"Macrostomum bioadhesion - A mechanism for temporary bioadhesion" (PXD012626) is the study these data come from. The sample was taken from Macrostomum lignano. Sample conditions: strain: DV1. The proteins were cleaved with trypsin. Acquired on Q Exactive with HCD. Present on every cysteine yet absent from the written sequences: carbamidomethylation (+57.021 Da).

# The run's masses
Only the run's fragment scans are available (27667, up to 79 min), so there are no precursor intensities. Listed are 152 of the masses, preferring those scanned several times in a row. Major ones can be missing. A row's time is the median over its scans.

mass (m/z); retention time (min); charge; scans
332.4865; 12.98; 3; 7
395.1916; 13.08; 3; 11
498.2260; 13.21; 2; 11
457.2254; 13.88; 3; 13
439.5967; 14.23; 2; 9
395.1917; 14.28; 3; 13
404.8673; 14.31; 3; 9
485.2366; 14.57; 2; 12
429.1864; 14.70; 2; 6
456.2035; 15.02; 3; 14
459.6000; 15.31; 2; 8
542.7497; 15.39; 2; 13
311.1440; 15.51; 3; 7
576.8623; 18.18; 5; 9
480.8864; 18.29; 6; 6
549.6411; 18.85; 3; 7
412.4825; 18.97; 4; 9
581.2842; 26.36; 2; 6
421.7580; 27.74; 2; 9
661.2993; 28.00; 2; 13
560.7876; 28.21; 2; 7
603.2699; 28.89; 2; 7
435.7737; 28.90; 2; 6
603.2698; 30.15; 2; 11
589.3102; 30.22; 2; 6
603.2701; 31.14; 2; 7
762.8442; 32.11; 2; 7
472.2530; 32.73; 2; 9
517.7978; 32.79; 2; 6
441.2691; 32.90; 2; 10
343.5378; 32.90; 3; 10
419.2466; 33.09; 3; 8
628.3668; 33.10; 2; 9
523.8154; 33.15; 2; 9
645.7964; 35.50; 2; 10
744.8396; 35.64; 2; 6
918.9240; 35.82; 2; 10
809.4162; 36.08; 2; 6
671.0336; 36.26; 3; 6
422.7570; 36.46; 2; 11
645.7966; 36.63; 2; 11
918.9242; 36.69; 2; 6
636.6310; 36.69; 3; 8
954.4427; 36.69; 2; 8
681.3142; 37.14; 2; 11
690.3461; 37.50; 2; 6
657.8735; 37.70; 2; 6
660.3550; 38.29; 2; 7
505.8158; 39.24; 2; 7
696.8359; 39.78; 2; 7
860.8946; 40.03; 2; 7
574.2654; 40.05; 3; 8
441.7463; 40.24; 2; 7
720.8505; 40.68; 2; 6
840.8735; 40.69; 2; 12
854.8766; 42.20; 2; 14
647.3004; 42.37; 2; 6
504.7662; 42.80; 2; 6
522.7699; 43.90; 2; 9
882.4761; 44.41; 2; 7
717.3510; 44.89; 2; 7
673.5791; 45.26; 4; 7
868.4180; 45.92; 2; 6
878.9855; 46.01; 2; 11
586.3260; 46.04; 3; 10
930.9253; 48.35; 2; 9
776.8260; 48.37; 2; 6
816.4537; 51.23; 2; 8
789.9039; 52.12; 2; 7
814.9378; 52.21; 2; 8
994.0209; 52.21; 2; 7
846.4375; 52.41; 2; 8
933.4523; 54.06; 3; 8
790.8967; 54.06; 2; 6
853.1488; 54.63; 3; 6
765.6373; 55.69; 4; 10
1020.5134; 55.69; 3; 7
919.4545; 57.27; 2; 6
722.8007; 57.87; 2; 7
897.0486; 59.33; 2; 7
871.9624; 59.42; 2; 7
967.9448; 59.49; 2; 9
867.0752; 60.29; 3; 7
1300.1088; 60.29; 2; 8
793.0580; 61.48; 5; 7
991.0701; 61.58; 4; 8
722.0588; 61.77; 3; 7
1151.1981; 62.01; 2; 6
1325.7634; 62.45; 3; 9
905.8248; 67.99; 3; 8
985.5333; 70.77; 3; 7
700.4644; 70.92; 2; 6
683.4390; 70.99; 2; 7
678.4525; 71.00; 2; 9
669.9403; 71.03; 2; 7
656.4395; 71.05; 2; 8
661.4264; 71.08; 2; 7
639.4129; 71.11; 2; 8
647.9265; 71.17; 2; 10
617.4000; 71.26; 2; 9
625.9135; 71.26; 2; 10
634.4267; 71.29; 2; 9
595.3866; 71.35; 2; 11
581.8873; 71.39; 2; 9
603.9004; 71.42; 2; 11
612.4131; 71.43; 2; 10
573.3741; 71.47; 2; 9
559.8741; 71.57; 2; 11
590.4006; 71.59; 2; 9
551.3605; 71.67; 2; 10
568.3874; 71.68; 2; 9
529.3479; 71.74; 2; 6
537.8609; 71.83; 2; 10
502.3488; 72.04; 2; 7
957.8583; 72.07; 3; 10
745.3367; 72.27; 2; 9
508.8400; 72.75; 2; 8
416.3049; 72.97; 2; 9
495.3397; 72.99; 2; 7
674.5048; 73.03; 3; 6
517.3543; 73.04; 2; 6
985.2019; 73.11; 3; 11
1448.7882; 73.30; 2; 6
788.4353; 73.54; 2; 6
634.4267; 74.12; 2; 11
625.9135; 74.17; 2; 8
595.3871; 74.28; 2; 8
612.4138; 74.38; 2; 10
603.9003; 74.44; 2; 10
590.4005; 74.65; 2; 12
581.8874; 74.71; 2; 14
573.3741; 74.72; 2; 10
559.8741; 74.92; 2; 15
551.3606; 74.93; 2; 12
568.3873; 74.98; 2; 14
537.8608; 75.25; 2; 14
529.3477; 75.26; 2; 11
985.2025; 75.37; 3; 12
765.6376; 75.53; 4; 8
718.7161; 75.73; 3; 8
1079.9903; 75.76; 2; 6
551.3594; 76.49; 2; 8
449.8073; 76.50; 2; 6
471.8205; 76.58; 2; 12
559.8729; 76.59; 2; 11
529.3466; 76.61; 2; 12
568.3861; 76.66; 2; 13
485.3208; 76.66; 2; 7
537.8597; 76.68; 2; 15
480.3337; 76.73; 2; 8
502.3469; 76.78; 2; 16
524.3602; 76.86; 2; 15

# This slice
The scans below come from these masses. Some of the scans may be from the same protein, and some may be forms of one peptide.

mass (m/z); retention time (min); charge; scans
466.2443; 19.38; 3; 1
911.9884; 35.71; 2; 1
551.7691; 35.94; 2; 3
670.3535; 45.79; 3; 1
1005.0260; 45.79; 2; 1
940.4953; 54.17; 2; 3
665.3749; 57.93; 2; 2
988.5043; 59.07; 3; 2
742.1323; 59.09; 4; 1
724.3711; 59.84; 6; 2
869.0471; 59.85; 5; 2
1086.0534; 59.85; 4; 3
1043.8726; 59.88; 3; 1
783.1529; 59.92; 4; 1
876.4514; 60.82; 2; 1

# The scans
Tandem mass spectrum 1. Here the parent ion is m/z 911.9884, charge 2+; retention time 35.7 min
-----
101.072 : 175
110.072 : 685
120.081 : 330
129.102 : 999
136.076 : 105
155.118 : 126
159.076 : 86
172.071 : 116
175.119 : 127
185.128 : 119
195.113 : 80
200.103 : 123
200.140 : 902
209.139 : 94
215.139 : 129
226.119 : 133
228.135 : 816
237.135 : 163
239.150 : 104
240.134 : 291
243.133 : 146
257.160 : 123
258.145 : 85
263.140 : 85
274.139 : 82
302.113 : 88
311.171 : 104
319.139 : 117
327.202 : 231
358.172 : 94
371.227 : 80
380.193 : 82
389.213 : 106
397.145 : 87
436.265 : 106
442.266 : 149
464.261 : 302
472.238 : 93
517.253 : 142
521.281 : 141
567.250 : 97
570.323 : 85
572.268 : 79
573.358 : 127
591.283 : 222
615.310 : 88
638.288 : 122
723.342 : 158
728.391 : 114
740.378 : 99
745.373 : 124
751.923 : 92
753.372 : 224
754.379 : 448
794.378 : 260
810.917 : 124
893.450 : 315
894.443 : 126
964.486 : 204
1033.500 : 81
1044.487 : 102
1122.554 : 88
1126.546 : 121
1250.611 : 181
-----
Hits:
1) NIVHGSDAVASAQKEIAL [99%]
Source protein: Nucleoside diphosphate kinase (BOX15_Mlig008873g3, A0A267FLE0)
Ion assignments:
mz,ion
573.358,y5
228.135,b2
327.202,b3
464.261,b4
521.281,b5
723.342,b7
794.378,b8
893.450,b9
964.486,b10
1122.554,b12
1250.611,b13
754.379,b15 2+
810.917,b16 2+
185.128,y2-H2O
740.378,y15-NH3 2+
591.283,b6-NH3
1033.500,b11-H2O
517.253,b11-H2O 2+
745.373,b15-H2O 2+
200.140,a2
436.265,a4
159.076,internal AS
200.103,internal AQ
209.139,internal VH-CO
215.139,internal EI-CO
237.135,internal VH
240.134,internal KE-H2O
243.133,internal EI
257.160,internal QK
258.145,internal KE
358.172,internal ASAQ
371.227,internal KEI
397.145,internal HGSD
442.266,internal KEIA
101.072,immonium Q
110.072,immonium H

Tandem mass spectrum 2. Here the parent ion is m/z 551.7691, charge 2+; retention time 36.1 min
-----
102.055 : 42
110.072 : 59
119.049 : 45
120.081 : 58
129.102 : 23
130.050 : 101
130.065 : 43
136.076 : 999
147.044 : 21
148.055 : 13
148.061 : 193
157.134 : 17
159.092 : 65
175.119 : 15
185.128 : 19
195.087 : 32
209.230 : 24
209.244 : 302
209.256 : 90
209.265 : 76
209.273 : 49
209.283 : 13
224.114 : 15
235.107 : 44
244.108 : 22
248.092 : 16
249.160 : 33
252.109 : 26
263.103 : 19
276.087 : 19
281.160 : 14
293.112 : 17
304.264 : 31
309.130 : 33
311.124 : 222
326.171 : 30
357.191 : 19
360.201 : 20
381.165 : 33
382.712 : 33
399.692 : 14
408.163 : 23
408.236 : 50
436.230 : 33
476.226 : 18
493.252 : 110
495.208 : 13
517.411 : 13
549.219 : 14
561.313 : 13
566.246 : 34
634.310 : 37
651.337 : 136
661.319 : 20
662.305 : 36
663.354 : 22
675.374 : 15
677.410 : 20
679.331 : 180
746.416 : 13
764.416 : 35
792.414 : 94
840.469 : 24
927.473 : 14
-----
Hits:
1) LANHGWIYE [99%]
Source protein: Nucleoside diphosphate kinase (BOX15_Mlig008873g3, A0A267FLE0)
Ion assignments:
mz,ion
148.061,y1
311.124,y2
185.128,b2
436.230,b4
493.252,b5
679.331,b6
792.414,b7
130.050,y1-H2O
293.112,y2-H2O
281.160,b3-H2O
476.226,b5-NH3
661.319,b6-H2O
662.305,b6-NH3
157.134,a2
408.236,a4
651.337,a6
764.416,a7
195.087,internal HG
224.114,internal NH-CO
244.108,internal GW
252.109,internal NH
309.130,internal NHG
357.191,internal GWI
381.165,internal HGW
495.208,internal NHGW
102.055,immonium E
110.072,immonium H
136.076,immonium Y
159.092,immonium W

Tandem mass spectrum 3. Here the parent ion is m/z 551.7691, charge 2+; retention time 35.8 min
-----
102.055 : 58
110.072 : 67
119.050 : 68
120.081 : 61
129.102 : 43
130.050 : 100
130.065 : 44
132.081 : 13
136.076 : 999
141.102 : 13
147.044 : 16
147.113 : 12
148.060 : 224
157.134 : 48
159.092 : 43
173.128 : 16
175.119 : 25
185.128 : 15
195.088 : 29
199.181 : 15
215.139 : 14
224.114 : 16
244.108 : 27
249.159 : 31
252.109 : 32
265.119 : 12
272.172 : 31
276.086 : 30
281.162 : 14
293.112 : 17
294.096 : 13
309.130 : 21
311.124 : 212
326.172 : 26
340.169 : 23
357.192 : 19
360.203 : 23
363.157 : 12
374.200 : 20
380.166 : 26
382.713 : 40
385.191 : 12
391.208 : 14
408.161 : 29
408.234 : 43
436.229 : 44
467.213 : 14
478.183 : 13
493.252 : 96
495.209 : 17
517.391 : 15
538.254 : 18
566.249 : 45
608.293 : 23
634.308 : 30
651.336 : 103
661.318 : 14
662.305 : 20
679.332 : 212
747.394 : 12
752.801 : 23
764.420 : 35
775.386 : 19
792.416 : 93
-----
Same precursor as scan 2 and at about the same time. Recurring here: scan 2's b2, b4, b5, b6, b7, y1 and y2.
Hits:
1) LANHGWIYE [99%]
Source protein: Nucleoside diphosphate kinase (BOX15_Mlig008873g3, A0A267FLE0)
Ion assignments:
mz,ion
148.060,y1
311.124,y2
185.128,b2
436.229,b4
493.252,b5
679.332,b6
340.169,b6 2+
792.416,b7
130.050,y1-H2O
293.112,y2-H2O
281.162,b3-H2O
661.318,b6-H2O
662.305,b6-NH3
775.386,b7-NH3
157.134,a2
408.234,a4
651.336,a6
764.420,a7
195.088,internal HG
224.114,internal NH-CO
244.108,internal GW
252.109,internal NH
309.130,internal NHG
357.192,internal GWI
380.166,internal ANHG
495.209,internal NHGW
102.055,immonium E
110.072,immonium H
136.076,immonium Y
159.092,immonium W

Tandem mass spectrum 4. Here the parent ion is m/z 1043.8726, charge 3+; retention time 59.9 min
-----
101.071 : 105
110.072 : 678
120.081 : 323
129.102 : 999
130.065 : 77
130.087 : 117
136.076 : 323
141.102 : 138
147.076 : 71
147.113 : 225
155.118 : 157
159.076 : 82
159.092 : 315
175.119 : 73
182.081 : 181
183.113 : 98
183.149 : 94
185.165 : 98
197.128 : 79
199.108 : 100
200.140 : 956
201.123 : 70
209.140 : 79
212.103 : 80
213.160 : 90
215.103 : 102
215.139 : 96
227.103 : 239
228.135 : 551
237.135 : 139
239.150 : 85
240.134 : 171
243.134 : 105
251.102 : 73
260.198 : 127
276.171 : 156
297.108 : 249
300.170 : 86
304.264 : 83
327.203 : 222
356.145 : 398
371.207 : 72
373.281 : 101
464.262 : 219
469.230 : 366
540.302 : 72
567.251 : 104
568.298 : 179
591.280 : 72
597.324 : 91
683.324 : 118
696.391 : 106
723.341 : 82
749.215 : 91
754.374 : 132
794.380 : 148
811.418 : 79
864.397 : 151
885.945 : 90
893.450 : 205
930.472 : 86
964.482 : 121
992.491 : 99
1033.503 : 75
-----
Relative to scan 1, the neutral mass is about 1306.63 Da heavier. Recurring here: scan 1's b2, b3, b4, b7, b8, b9, b10 and b15 2+.
Hits:
1) NIVHGSDAVASAQKEIALWFKPEELVDY [90%]
Source protein: Nucleoside diphosphate kinase (BOX15_Mlig008873g3, A0A267FLE0)
Ion assignments:
mz,ion
182.081,y1
297.108,y2
864.397,y7
992.491,y8
228.135,b2
327.203,b3
464.262,b4
723.341,b7
794.380,b8
893.450,b9
964.482,b10
754.374,b15 2+
1033.503,b11-H2O
200.140,a2
159.076,internal AS
185.165,internal IV-CO
199.108,internal PE-CO
209.140,internal VH-CO
213.160,internal IV
215.103,internal VD
215.139,internal EI-CO
227.103,internal PE
237.135,internal VH
243.134,internal EI
276.171,internal FK
300.170,internal LW
356.145,internal PEE
371.207,internal ALW
469.230,internal PEEL
568.298,internal PEELV
683.324,internal PEELVD
101.071,immonium Q
110.072,immonium H
120.081,immonium F
136.076,immonium Y
159.092,immonium W

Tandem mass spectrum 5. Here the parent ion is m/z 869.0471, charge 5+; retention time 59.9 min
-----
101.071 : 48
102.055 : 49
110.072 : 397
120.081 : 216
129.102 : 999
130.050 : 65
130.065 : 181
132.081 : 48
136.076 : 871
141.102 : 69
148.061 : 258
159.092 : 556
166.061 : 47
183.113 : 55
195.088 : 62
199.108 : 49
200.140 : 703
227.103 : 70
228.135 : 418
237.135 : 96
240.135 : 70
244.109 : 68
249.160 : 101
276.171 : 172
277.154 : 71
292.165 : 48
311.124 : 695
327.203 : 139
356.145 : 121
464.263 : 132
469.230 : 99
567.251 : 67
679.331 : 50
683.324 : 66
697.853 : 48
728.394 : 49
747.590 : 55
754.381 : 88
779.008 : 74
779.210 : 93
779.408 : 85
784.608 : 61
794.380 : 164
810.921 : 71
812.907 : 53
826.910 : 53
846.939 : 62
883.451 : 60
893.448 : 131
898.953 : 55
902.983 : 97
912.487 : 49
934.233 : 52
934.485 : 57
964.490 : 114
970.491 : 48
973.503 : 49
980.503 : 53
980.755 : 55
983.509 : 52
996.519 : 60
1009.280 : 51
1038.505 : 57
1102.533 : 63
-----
Relative to scan 4, this peptide measures about 1211.60 Da heavier. The peaks in common include that scan's b2, b3, b4, b8, b9, b10 and b15 2+.
Hits:
1) NIVHGSDAVASAQKEIALWFKPEELVDYKLANHGWIYE [90%]
Source protein: Nucleoside diphosphate kinase (BOX15_Mlig008873g3, A0A267FLE0)
Ion assignments:
mz,ion
148.061,y1
311.124,y2
1102.533,y9
1038.505,y17 2+
228.135,b2
327.203,b3
464.263,b4
794.380,b8
893.448,b9
964.490,b10
754.381,b15 2+
810.921,b16 2+
902.983,b18 2+
983.509,b27 3+
130.050,y1-H2O
200.140,a2
195.088,internal HG
199.108,internal PE-CO
227.103,internal PE
237.135,internal VH
244.109,internal GW
249.160,internal IY-CO
276.171,internal FK
277.154,internal IY
292.165,internal YK
356.145,internal PEE
469.230,internal PEEL
683.324,internal PEELVD
101.071,immonium Q
102.055,immonium E
110.072,immonium H
120.081,immonium F
136.076,immonium Y
159.092,immonium W

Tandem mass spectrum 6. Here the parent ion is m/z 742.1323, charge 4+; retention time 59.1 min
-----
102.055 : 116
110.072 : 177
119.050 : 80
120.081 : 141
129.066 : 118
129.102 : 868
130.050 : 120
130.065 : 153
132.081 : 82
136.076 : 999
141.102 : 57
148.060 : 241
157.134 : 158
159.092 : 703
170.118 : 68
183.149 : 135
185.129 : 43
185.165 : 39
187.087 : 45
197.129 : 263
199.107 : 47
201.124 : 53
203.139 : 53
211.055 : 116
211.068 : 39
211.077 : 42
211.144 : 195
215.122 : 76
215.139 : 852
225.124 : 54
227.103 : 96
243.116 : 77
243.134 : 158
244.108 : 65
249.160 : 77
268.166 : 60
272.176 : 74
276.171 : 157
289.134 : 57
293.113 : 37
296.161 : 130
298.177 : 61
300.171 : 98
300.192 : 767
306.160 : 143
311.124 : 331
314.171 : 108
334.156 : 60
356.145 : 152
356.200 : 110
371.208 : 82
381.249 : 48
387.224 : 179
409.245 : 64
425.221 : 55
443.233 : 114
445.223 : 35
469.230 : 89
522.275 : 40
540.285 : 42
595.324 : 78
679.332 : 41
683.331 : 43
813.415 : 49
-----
Hits:
1) EIALWFKPEELVDYKLANHGWIYE isolated at M+2 [60%]
Source protein: Nucleoside diphosphate kinase (BOX15_Mlig008873g3, A0A267FLE0), if the peptide is right
Ion assignments:
mz,ion
148.060,y1
311.124,y2
243.134,b2
314.171,b3
130.050,y1-H2O
293.113,y2-H2O
225.124,b2-H2O
296.161,b3-H2O
409.245,b4-H2O
595.324,b5-H2O
102.055,a1
215.139,a2
157.134,internal IA-CO
185.129,internal IA
199.107,internal PE-CO
227.103,internal PE
244.108,internal GW
272.176,internal LW-CO
276.171,internal FK
300.171,internal LW
306.160,internal WF-CO
334.156,internal WF
356.145,internal PEE
371.208,internal ALW
469.230,internal PEEL
110.072,immonium H
120.081,immonium F
136.076,immonium Y
159.092,immonium W

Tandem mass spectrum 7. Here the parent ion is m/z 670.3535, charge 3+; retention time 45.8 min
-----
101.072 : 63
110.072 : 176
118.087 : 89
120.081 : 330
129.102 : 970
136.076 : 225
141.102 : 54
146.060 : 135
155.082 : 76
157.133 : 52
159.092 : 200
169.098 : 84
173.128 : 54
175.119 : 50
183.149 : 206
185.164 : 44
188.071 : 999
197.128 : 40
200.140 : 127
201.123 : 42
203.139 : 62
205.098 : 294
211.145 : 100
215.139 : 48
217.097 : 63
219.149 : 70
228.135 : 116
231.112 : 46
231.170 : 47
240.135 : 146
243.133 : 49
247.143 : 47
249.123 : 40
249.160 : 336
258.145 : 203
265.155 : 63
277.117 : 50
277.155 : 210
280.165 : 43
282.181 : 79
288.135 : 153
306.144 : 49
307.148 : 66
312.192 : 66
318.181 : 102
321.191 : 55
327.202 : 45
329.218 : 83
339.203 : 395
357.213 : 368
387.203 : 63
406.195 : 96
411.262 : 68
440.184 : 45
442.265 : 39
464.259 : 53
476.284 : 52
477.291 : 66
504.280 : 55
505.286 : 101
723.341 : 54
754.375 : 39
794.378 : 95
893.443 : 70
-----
Relative to scan 1, the neutral mass is about 186.08 Da heavier. The peaks in common include scan 1's b2, b3, b4, b7, b8, b9 and b15 2+.
Hits:
1) NIVHGSDAVASAQKEIALW [95%]
Source protein: Nucleoside diphosphate kinase (BOX15_Mlig008873g3, A0A267FLE0)
Ion assignments:
mz,ion
205.098,y1
318.181,y2
228.135,b2
327.202,b3
464.259,b4
723.341,b7
794.378,b8
893.443,b9
754.375,b15 2+
200.140,a2
101.072,immonium Q
110.072,immonium H
159.092,immonium W

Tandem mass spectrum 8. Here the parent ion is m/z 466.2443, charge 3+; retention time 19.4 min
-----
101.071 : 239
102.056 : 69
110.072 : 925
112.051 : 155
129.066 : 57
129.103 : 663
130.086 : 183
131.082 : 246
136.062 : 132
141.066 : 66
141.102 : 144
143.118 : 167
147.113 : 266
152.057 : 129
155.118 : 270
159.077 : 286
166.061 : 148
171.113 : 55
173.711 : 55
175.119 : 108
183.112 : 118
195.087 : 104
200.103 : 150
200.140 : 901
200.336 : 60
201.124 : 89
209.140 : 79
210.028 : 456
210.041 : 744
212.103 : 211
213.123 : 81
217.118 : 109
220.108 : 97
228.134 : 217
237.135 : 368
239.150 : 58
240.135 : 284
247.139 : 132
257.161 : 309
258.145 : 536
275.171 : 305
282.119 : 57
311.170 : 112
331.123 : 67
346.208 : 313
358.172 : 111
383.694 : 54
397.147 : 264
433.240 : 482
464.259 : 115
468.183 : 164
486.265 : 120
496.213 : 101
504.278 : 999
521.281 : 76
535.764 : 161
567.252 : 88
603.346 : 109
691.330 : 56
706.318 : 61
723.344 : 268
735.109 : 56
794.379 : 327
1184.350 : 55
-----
Relative to scan 1, this peptide measures about 426.25 Da lighter. Recurring here: that scan's b2, b4, b5, b7 and b8.
Hits:
1) NIVHGSDAVASAQK [99%]
Source protein: Nucleoside diphosphate kinase (BOX15_Mlig008873g3, A0A267FLE0)
Ion assignments:
mz,ion
147.113,y1
275.171,y2
346.208,y3
433.240,y4
504.278,y5
603.346,y6
535.764,y11 2+
228.134,b2
464.259,b4
521.281,b5
723.344,b7
794.379,b8
129.103,y1-H2O
130.086,y1-NH3
257.161,y2-H2O
258.145,y2-NH3
486.265,y5-H2O
706.318,b7-NH3
200.140,a2
131.082,internal AS-CO
141.066,internal AS-H2O
143.118,internal AV-CO
159.077,internal AS
171.113,internal AV
195.087,internal HG
200.103,internal AQ
209.140,internal VH-CO
237.135,internal VH
282.119,internal HGS
331.123,internal GSDA
358.172,internal ASAQ
397.147,internal HGSD
101.071,immonium Q
110.072,immonium H

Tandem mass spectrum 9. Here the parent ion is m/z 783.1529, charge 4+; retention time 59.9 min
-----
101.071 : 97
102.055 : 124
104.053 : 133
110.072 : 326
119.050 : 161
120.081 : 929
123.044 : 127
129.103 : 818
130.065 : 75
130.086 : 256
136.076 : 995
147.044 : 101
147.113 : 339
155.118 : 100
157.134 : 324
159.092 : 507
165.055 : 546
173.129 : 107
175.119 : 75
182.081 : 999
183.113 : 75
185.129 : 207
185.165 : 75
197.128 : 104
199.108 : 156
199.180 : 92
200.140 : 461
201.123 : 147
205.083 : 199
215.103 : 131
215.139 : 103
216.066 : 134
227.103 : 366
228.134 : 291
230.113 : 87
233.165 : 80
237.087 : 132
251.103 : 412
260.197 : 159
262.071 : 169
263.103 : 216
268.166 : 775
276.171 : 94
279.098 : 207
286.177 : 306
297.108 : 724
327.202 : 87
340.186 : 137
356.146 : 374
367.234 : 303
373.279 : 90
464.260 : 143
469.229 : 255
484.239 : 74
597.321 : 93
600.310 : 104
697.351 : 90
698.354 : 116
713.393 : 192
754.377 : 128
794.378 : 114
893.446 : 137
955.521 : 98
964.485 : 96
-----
The same neutral mass as scan 4, in a different charge state and at about the same time. Shared peaks include scan 4's b3, b4, b8, b9, b10, b15 2+, y1 and y2.
Hits:
1) NIVHGSDAVASAQKEIALWFKPEELVDY [90%]
Source protein: Nucleoside diphosphate kinase (BOX15_Mlig008873g3, A0A267FLE0)
Ion assignments:
mz,ion
182.081,y1
297.108,y2
228.134,b2
327.202,b3
464.260,b4
794.378,b8
893.446,b9
964.485,b10
754.377,b15 2+
279.098,y2-H2O
200.140,a2
230.113,internal ASA
356.146,internal PEE
469.229,internal PEEL
484.239,internal KPEE
101.071,immonium Q
102.055,immonium E
110.072,immonium H
120.081,immonium F
136.076,immonium Y
159.092,immonium W

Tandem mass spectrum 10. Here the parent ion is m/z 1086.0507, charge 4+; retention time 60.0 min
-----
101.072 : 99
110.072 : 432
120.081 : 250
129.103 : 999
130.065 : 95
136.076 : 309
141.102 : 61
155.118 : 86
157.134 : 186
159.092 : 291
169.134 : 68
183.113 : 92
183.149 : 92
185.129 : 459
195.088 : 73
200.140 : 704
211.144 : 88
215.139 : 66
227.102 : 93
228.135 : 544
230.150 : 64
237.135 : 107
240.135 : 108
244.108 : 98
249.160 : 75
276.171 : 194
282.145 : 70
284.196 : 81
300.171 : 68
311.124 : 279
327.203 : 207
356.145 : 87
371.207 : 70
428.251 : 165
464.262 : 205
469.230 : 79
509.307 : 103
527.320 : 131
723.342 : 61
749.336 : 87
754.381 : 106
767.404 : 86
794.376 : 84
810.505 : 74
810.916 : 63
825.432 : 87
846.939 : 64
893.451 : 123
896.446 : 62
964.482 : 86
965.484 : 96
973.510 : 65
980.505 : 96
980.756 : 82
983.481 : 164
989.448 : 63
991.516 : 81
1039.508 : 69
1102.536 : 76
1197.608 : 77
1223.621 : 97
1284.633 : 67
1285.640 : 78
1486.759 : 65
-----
Same neutral mass as scan 5, at another charge and at about the same time. The peaks in common include that scan's b4, b8, b9, b10, b15 2+, b16 2+, y2 and y9.
Hits:
1) NIVHGSDAVASAQKEIALWFKPEELVDYKLANHGWIYE [90%]
Source protein: Nucleoside diphosphate kinase (BOX15_Mlig008873g3, A0A267FLE0)
Ion assignments:
mz,ion
311.124,y2
989.448,y8
1102.536,y9
228.135,b2
327.203,b3
464.262,b4
723.342,b7
794.376,b8
893.451,b9
964.482,b10
754.381,b15 2+
810.916,b16 2+
200.140,a2
157.134,internal IA-CO
185.129,internal IA
195.088,internal HG
227.102,internal PE
237.135,internal VH
244.108,internal GW
276.171,internal FK
300.171,internal LW
356.145,internal PEE
371.207,internal ALW
469.230,internal PEEL
101.072,immonium Q
110.072,immonium H
120.081,immonium F
136.076,immonium Y
159.092,immonium W
965.484,b10 13C

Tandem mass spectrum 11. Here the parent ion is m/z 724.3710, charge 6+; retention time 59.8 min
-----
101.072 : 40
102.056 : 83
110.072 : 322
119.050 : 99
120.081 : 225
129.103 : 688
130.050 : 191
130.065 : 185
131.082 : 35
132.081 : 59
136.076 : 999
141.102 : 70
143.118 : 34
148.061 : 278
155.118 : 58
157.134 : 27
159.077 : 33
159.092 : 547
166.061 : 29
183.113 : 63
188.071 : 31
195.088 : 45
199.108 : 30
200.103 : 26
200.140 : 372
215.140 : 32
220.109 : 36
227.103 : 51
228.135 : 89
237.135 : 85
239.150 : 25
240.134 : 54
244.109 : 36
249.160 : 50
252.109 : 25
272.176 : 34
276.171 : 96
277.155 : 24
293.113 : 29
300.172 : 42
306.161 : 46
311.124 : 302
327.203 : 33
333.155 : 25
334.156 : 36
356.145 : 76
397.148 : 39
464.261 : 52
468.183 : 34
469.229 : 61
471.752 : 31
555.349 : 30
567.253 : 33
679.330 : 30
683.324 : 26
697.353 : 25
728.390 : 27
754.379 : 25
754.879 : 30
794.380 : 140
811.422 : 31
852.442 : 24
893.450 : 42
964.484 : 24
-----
The same neutral mass as scan 10, at another charge and at about the same time. The peaks in common include scan 10's b2, b3, b4, b8, b9, b10, b15 2+ and y2.
Hits:
1) NIVHGSDAVASAQKEIALWFKPEELVDYKLANHGWIYE [90%]
Source protein: Nucleoside diphosphate kinase (BOX15_Mlig008873g3, A0A267FLE0)
Ion assignments:
mz,ion
148.061,y1
311.124,y2
697.353,y11 2+
228.135,b2
327.203,b3
464.261,b4
794.380,b8
893.450,b9
964.484,b10
754.379,b15 2+
130.050,y1-H2O
293.113,y2-H2O
200.140,a2
131.082,internal AS-CO
159.077,internal AS
195.088,internal HG
199.108,internal PE-CO
200.103,internal AQ
227.103,internal PE
237.135,internal VH
244.109,internal GW
249.160,internal IY-CO
252.109,internal NH
272.176,internal LW-CO
276.171,internal FK
277.155,internal IY
300.172,internal LW
306.161,internal WF-CO
334.156,internal WF
356.145,internal PEE
397.148,internal HGSD
469.229,internal PEEL
683.324,internal PEELVD
101.072,immonium Q
102.056,immonium E
110.072,immonium H
120.081,immonium F
136.076,immonium Y
159.092,immonium W
754.879,b15 2+ 13C

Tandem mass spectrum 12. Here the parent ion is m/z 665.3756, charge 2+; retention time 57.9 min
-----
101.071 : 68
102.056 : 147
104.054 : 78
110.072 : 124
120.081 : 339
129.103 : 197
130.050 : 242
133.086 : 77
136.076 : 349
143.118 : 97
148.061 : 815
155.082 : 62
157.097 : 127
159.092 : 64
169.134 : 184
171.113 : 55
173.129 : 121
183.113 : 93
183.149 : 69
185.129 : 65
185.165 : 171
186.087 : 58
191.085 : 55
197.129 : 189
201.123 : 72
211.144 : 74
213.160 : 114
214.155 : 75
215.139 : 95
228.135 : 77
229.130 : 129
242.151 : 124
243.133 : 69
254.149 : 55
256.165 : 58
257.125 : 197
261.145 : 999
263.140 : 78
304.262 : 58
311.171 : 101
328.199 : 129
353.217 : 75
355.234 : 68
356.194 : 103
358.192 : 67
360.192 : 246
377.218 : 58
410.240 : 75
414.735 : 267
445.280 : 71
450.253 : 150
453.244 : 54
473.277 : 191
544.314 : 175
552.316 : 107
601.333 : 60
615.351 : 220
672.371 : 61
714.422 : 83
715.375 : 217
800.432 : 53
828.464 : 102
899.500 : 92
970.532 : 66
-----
Hits:
1) KTNSRQAQQLR [25%]
Source protein: Gelsolin-like domain-containing protein (A0A1I8IXY5), if the peptide is right
Ion assignments:
mz,ion
544.314,y4
615.351,y5
899.500,y7
450.253,y7 2+
715.375,b6
358.192,b6 2+

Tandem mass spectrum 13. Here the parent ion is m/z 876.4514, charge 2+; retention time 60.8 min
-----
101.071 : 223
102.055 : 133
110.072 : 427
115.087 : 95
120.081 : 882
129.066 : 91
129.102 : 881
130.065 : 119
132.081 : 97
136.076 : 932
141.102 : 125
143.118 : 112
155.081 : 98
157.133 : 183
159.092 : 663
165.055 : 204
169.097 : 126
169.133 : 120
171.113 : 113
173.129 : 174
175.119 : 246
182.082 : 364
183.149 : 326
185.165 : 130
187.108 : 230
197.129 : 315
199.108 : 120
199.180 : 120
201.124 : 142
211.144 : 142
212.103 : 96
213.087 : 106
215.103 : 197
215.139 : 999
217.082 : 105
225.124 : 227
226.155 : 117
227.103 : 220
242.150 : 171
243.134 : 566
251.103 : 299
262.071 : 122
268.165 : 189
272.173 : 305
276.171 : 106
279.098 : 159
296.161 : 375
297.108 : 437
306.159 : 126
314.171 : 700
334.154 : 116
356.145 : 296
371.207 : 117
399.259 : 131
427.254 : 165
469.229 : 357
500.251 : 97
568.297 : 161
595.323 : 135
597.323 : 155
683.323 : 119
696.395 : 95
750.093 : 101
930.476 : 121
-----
Hits:
1) EIALWFKPEELVDY [65%]
Source protein: Nucleoside diphosphate kinase (BOX15_Mlig008873g3, A0A267FLE0), if the peptide is right
Ion assignments:
mz,ion
182.082,y1
297.108,y2
243.134,b2
314.171,b3
427.254,b4
279.098,y2-H2O
225.124,b2-H2O
296.161,b3-H2O
595.323,b5-H2O
102.055,a1
215.139,a2
399.259,a4
187.108,internal VD-CO
199.108,internal PE-CO
215.103,internal VD
226.155,internal KP
227.103,internal PE
276.171,internal FK
306.159,internal WF-CO
334.154,internal WF
356.145,internal PEE
371.207,internal ALW
469.229,internal PEEL
568.297,internal PEELV
683.323,internal PEELVD
120.081,immonium F
136.076,immonium Y
159.092,immonium W

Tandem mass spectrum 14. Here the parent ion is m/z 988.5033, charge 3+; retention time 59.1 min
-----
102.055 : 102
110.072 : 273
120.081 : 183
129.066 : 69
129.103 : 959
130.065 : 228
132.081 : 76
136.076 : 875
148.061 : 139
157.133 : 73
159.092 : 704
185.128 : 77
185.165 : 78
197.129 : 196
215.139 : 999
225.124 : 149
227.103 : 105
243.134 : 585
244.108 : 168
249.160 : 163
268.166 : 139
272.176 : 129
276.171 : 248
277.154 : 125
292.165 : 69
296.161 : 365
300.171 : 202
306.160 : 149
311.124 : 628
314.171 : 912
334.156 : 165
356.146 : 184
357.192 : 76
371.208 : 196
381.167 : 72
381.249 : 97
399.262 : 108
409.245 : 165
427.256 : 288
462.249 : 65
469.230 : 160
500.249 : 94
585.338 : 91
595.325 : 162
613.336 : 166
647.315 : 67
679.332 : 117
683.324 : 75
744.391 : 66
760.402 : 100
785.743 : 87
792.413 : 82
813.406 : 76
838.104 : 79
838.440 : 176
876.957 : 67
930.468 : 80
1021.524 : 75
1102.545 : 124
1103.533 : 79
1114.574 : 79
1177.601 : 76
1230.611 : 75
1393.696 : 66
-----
Compared with scan 5, this peptide measures about 1377.71 Da lighter. The peaks in common include scan 5's y1, y2 and y9.
Hits:
1) EIALWFKPEELVDYKLANHGWIYE [99%]
Source protein: Nucleoside diphosphate kinase (BOX15_Mlig008873g3, A0A267FLE0)
Ion assignments:
mz,ion
148.061,y1
311.124,y2
1102.545,y9
1393.696,y11
243.134,b2
314.171,b3
427.256,b4
613.336,b5
760.402,b6
1177.601,b20 2+
225.124,b2-H2O
296.161,b3-H2O
409.245,b4-H2O
595.325,b5-H2O
102.055,a1
215.139,a2
399.262,a4
585.338,a5
157.133,internal IA-CO
185.128,internal IA
227.103,internal PE
244.108,internal GW
249.160,internal IY-CO
272.176,internal LW-CO
276.171,internal FK
277.154,internal IY
292.165,internal YK
300.171,internal LW
306.160,internal WF-CO
334.156,internal WF
356.146,internal PEE
357.192,internal GWI
371.208,internal ALW
381.167,internal HGW
462.249,internal WFK
469.230,internal PEEL
683.324,internal PEELVD
110.072,immonium H
120.081,immonium F
136.076,immonium Y
159.092,immonium W

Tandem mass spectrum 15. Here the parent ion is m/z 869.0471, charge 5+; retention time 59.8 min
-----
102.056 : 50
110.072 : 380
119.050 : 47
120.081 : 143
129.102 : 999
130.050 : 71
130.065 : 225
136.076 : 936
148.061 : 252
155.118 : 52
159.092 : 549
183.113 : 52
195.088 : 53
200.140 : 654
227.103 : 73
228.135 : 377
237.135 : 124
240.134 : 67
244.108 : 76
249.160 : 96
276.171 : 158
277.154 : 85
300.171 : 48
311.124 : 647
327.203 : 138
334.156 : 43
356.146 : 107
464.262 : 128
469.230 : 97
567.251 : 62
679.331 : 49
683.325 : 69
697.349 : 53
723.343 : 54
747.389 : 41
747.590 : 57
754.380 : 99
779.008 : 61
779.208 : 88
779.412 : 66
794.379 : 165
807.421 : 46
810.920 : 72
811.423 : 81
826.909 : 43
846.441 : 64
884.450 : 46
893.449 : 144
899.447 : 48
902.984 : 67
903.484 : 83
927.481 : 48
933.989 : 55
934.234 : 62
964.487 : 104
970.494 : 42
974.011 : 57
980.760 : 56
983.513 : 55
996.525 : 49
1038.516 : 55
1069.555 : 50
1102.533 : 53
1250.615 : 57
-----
Same precursor as scan 5 and at about the same time. The peaks in common include that scan's b15 2+, b16 2+, b18 2+, b27 3+, y1, y2, y9 and y17 2+.
Hits:
1) NIVHGSDAVASAQKEIALWFKPEELVDYKLANHGWIYE [90%]
Source protein: Nucleoside diphosphate kinase (BOX15_Mlig008873g3, A0A267FLE0)
Ion assignments:
mz,ion
148.061,y1
311.124,y2
1102.533,y9
697.349,y11 2+
1038.516,y17 2+
228.135,b2
327.203,b3
464.262,b4
723.343,b7
794.379,b8
893.449,b9
964.487,b10
1250.615,b13
754.380,b15 2+
810.920,b16 2+
846.441,b17 2+
902.984,b18 2+
1069.555,b20 2+
983.513,b27 3+
130.050,y1-H2O
200.140,a2
195.088,internal HG
227.103,internal PE
237.135,internal VH
244.108,internal GW
249.160,internal IY-CO
276.171,internal FK
277.154,internal IY
300.171,internal LW
334.156,internal WF
356.146,internal PEE
469.230,internal PEEL
683.325,internal PEELVD
102.056,immonium E
110.072,immonium H
120.081,immonium F
136.076,immonium Y
159.092,immonium W
811.423,b16 2+ 13C
903.484,b18 2+ 13C

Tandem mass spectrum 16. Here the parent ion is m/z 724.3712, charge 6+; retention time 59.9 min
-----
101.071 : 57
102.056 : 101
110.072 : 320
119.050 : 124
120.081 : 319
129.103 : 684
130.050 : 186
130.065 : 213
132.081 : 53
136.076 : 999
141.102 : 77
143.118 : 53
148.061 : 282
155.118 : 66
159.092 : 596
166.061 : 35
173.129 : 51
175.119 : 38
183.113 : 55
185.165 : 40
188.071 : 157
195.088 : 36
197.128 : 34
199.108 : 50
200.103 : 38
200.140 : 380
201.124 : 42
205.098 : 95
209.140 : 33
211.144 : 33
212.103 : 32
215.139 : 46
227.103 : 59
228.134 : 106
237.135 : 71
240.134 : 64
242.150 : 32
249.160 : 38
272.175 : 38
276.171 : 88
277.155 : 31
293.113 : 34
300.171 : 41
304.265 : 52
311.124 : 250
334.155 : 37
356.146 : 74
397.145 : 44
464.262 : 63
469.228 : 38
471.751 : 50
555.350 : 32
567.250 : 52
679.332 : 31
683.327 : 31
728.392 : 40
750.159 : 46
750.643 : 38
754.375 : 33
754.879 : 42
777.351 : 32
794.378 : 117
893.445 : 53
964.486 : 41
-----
Same precursor as scan 11 and at about the same time. The peaks in common include that scan's b2, b4, b8, b9, b10, b15 2+, y1 and y2.
Hits:
1) NIVHGSDAVASAQKEIALWFKPEELVDYKLANHGWIYE [60%]
Source protein: Nucleoside diphosphate kinase (BOX15_Mlig008873g3, A0A267FLE0), if the peptide is right
Ion assignments:
mz,ion
148.061,y1
311.124,y2
228.134,b2
464.262,b4
794.378,b8
893.445,b9
964.486,b10
754.375,b15 2+
130.050,y1-H2O
293.113,y2-H2O
777.351,b8-NH3
200.140,a2
195.088,internal HG
199.108,internal PE-CO
200.103,internal AQ
209.140,internal VH-CO
227.103,internal PE
237.135,internal VH
242.150,internal AVA
249.160,internal IY-CO
272.175,internal LW-CO
276.171,internal FK
277.155,internal IY
300.171,internal LW
334.155,internal WF
356.146,internal PEE
397.145,internal HGSD
469.228,internal PEEL
683.327,internal PEELVD
101.071,immonium Q
102.056,immonium E
110.072,immonium H
120.081,immonium F
136.076,immonium Y
159.092,immonium W
754.879,b15 2+ 13C

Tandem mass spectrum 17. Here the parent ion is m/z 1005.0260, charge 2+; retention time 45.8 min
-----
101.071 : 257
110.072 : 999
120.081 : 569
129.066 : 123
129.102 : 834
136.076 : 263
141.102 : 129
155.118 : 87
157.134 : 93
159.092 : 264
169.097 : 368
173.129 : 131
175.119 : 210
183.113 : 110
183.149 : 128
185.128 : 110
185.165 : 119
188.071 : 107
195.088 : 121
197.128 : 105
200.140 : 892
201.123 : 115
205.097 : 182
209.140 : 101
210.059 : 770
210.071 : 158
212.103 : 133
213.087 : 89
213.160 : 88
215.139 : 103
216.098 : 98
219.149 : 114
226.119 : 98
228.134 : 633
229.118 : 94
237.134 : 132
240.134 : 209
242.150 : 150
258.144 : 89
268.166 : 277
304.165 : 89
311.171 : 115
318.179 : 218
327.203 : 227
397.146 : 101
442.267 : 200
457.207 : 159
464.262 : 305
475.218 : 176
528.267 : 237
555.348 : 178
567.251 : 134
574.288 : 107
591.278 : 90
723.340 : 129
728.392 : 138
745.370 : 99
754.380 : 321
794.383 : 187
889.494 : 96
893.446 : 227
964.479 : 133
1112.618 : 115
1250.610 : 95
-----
Same neutral mass as scan 7, at another charge and at about the same time. Shared peaks include that scan's b3, b4, b7, b8, b9, b15 2+, y1 and y2.
Hits:
1) NIVHGSDAVASAQKEIALW [99%]
Source protein: Nucleoside diphosphate kinase (BOX15_Mlig008873g3, A0A267FLE0)
Ion assignments:
mz,ion
205.097,y1
318.179,y2
228.134,b2
327.203,b3
464.262,b4
723.340,b7
794.383,b8
893.446,b9
964.479,b10
1250.610,b13
754.380,b15 2+
745.370,b15-H2O 2+
200.140,a2
240.134,internal VAS-H2O
242.150,internal AVA
258.144,internal VAS
397.146,internal HGSD
442.267,internal KEIA
101.071,immonium Q
110.072,immonium H
159.092,immonium W

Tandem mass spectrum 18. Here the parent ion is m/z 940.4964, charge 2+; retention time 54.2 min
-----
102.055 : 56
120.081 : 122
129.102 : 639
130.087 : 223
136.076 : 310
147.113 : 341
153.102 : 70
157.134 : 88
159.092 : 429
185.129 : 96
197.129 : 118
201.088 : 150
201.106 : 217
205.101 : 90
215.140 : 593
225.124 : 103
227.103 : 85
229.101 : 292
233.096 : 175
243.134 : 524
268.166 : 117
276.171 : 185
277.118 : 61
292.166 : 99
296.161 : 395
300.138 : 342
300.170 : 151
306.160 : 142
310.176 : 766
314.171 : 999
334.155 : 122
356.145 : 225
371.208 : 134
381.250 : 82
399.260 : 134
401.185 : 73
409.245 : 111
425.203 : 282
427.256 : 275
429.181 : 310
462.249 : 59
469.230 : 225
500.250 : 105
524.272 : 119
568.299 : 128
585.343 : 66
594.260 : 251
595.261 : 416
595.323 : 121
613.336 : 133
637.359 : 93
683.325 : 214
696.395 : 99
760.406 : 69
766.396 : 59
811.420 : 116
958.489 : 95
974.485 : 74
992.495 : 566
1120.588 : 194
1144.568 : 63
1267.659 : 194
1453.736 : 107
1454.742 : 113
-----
Compared with scan 14, the neutral mass is about 1083.51 Da lighter. Recurring here: scan 14's b2, b3, b4, b5 and b6.
Hits:
1) EIALWFKPEELVDYK [99%]
Source protein: Nucleoside diphosphate kinase (BOX15_Mlig008873g3, A0A267FLE0)
Ion assignments:
mz,ion
147.113,y1
310.176,y2
425.203,y3
524.272,y4
637.359,y5
766.396,y6
992.495,y8
1120.588,y9
1267.659,y10
1453.736,y11
243.134,b2
314.171,b3
427.256,b4
613.336,b5
760.406,b6
129.102,y1-H2O
130.087,y1-NH3
292.166,y2-H2O
974.485,y8-H2O
225.124,b2-H2O
296.161,b3-H2O
409.245,b4-H2O
595.323,b5-H2O
102.055,a1
215.140,a2
399.260,a4
585.343,a5
157.134,internal IA-CO
185.129,internal IA
227.103,internal PE
276.171,internal FK
300.170,internal LW
306.160,internal WF-CO
334.155,internal WF
356.145,internal PEE
371.208,internal ALW
462.249,internal WFK
469.230,internal PEEL
568.299,internal PEELV
683.325,internal PEELVD
120.081,immonium F
136.076,immonium Y
159.092,immonium W
1454.742,y11 13C

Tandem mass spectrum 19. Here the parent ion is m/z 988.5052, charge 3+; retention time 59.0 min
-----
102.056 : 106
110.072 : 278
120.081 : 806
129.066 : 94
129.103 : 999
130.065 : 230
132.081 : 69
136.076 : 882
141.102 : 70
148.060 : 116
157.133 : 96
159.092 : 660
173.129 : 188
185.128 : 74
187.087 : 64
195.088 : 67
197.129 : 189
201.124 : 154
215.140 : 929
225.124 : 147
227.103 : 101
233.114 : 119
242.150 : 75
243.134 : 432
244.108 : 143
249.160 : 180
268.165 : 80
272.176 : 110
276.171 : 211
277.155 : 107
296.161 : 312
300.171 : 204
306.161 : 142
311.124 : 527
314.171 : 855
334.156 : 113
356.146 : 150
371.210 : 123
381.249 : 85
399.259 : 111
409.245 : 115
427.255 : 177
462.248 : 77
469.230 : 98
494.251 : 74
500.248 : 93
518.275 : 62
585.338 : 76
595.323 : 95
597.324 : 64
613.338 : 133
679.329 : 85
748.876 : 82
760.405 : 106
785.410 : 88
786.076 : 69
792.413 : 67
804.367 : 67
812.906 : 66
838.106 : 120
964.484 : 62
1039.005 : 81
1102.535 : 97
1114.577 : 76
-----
The same precursor as scan 14 and at about the same time. The peaks in common include that scan's b2, b3, b4, b5, b6, y1, y2 and y9.
Hits:
1) EIALWFKPEELVDYKLANHGWIYE [90%]
Source protein: Nucleoside diphosphate kinase (BOX15_Mlig008873g3, A0A267FLE0)
Ion assignments:
mz,ion
148.060,y1
311.124,y2
804.367,y6
1102.535,y9
243.134,b2
314.171,b3
427.255,b4
613.338,b5
760.405,b6
225.124,b2-H2O
296.161,b3-H2O
409.245,b4-H2O
595.323,b5-H2O
102.056,a1
215.140,a2
399.259,a4
585.338,a5
157.133,internal IA-CO
185.128,internal IA
195.088,internal HG
227.103,internal PE
244.108,internal GW
249.160,internal IY-CO
272.176,internal LW-CO
276.171,internal FK
277.155,internal IY
300.171,internal LW
306.161,internal WF-CO
334.156,internal WF
356.146,internal PEE
371.210,internal ALW
462.248,internal WFK
469.230,internal PEEL
494.251,internal HGWI
518.275,internal ALWF
110.072,immonium H
120.081,immonium F
136.076,immonium Y
159.092,immonium W

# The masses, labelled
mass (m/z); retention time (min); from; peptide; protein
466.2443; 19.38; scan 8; NIVHGSDAVASAQK; Nucleoside diphosphate kinase (A0A267FLE0)
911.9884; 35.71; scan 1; NIVHGSDAVASAQKEIAL; Nucleoside diphosphate kinase (A0A267FLE0)
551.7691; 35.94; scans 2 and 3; LANHGWIYE; Nucleoside diphosphate kinase (A0A267FLE0)
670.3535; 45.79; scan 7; NIVHGSDAVASAQKEIALW; Nucleoside diphosphate kinase (A0A267FLE0)
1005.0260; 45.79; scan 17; NIVHGSDAVASAQKEIALW; Nucleoside diphosphate kinase (A0A267FLE0)
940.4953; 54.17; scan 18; EIALWFKPEELVDYK; Nucleoside diphosphate kinase (A0A267FLE0)
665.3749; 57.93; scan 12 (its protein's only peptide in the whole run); KTNSRQAQQLR (only a guess); Gelsolin-like domain-containing protein (A0A1I8IXY5), if the peptide is right (rests on one peptide)
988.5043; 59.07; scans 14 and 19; EIALWFKPEELVDYKLANHGWIYE; Nucleoside diphosphate kinase (A0A267FLE0)
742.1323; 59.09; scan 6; EIALWFKPEELVDYKLANHGWIYE isolated at M+2 (uncertain); Nucleoside diphosphate kinase (A0A267FLE0), if the peptide is right
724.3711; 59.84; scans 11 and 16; NIVHGSDAVASAQKEIALWFKPEELVDYKLANHGWIYE; Nucleoside diphosphate kinase (A0A267FLE0)
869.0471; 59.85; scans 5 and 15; NIVHGSDAVASAQKEIALWFKPEELVDYKLANHGWIYE; Nucleoside diphosphate kinase (A0A267FLE0)
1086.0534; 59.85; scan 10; NIVHGSDAVASAQKEIALWFKPEELVDYKLANHGWIYE; Nucleoside diphosphate kinase (A0A267FLE0)
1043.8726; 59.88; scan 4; NIVHGSDAVASAQKEIALWFKPEELVDY; Nucleoside diphosphate kinase (A0A267FLE0)
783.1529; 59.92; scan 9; NIVHGSDAVASAQKEIALWFKPEELVDY; Nucleoside diphosphate kinase (A0A267FLE0)
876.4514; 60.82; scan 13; EIALWFKPEELVDY (uncertain); Nucleoside diphosphate kinase (A0A267FLE0), if the peptide is right

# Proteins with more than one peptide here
- Scans 1, 2, 3, 4, 5, 7, 8, 9, 10, 11, 14, 15, 17, 18 and 19: 8 peptides of Nucleoside diphosphate kinase (BOX15_Mlig008873g3, A0A267FLE0). These scans cover residues 120-157 of its 157 residues. Scans 6, 13 and 16 may belong here too.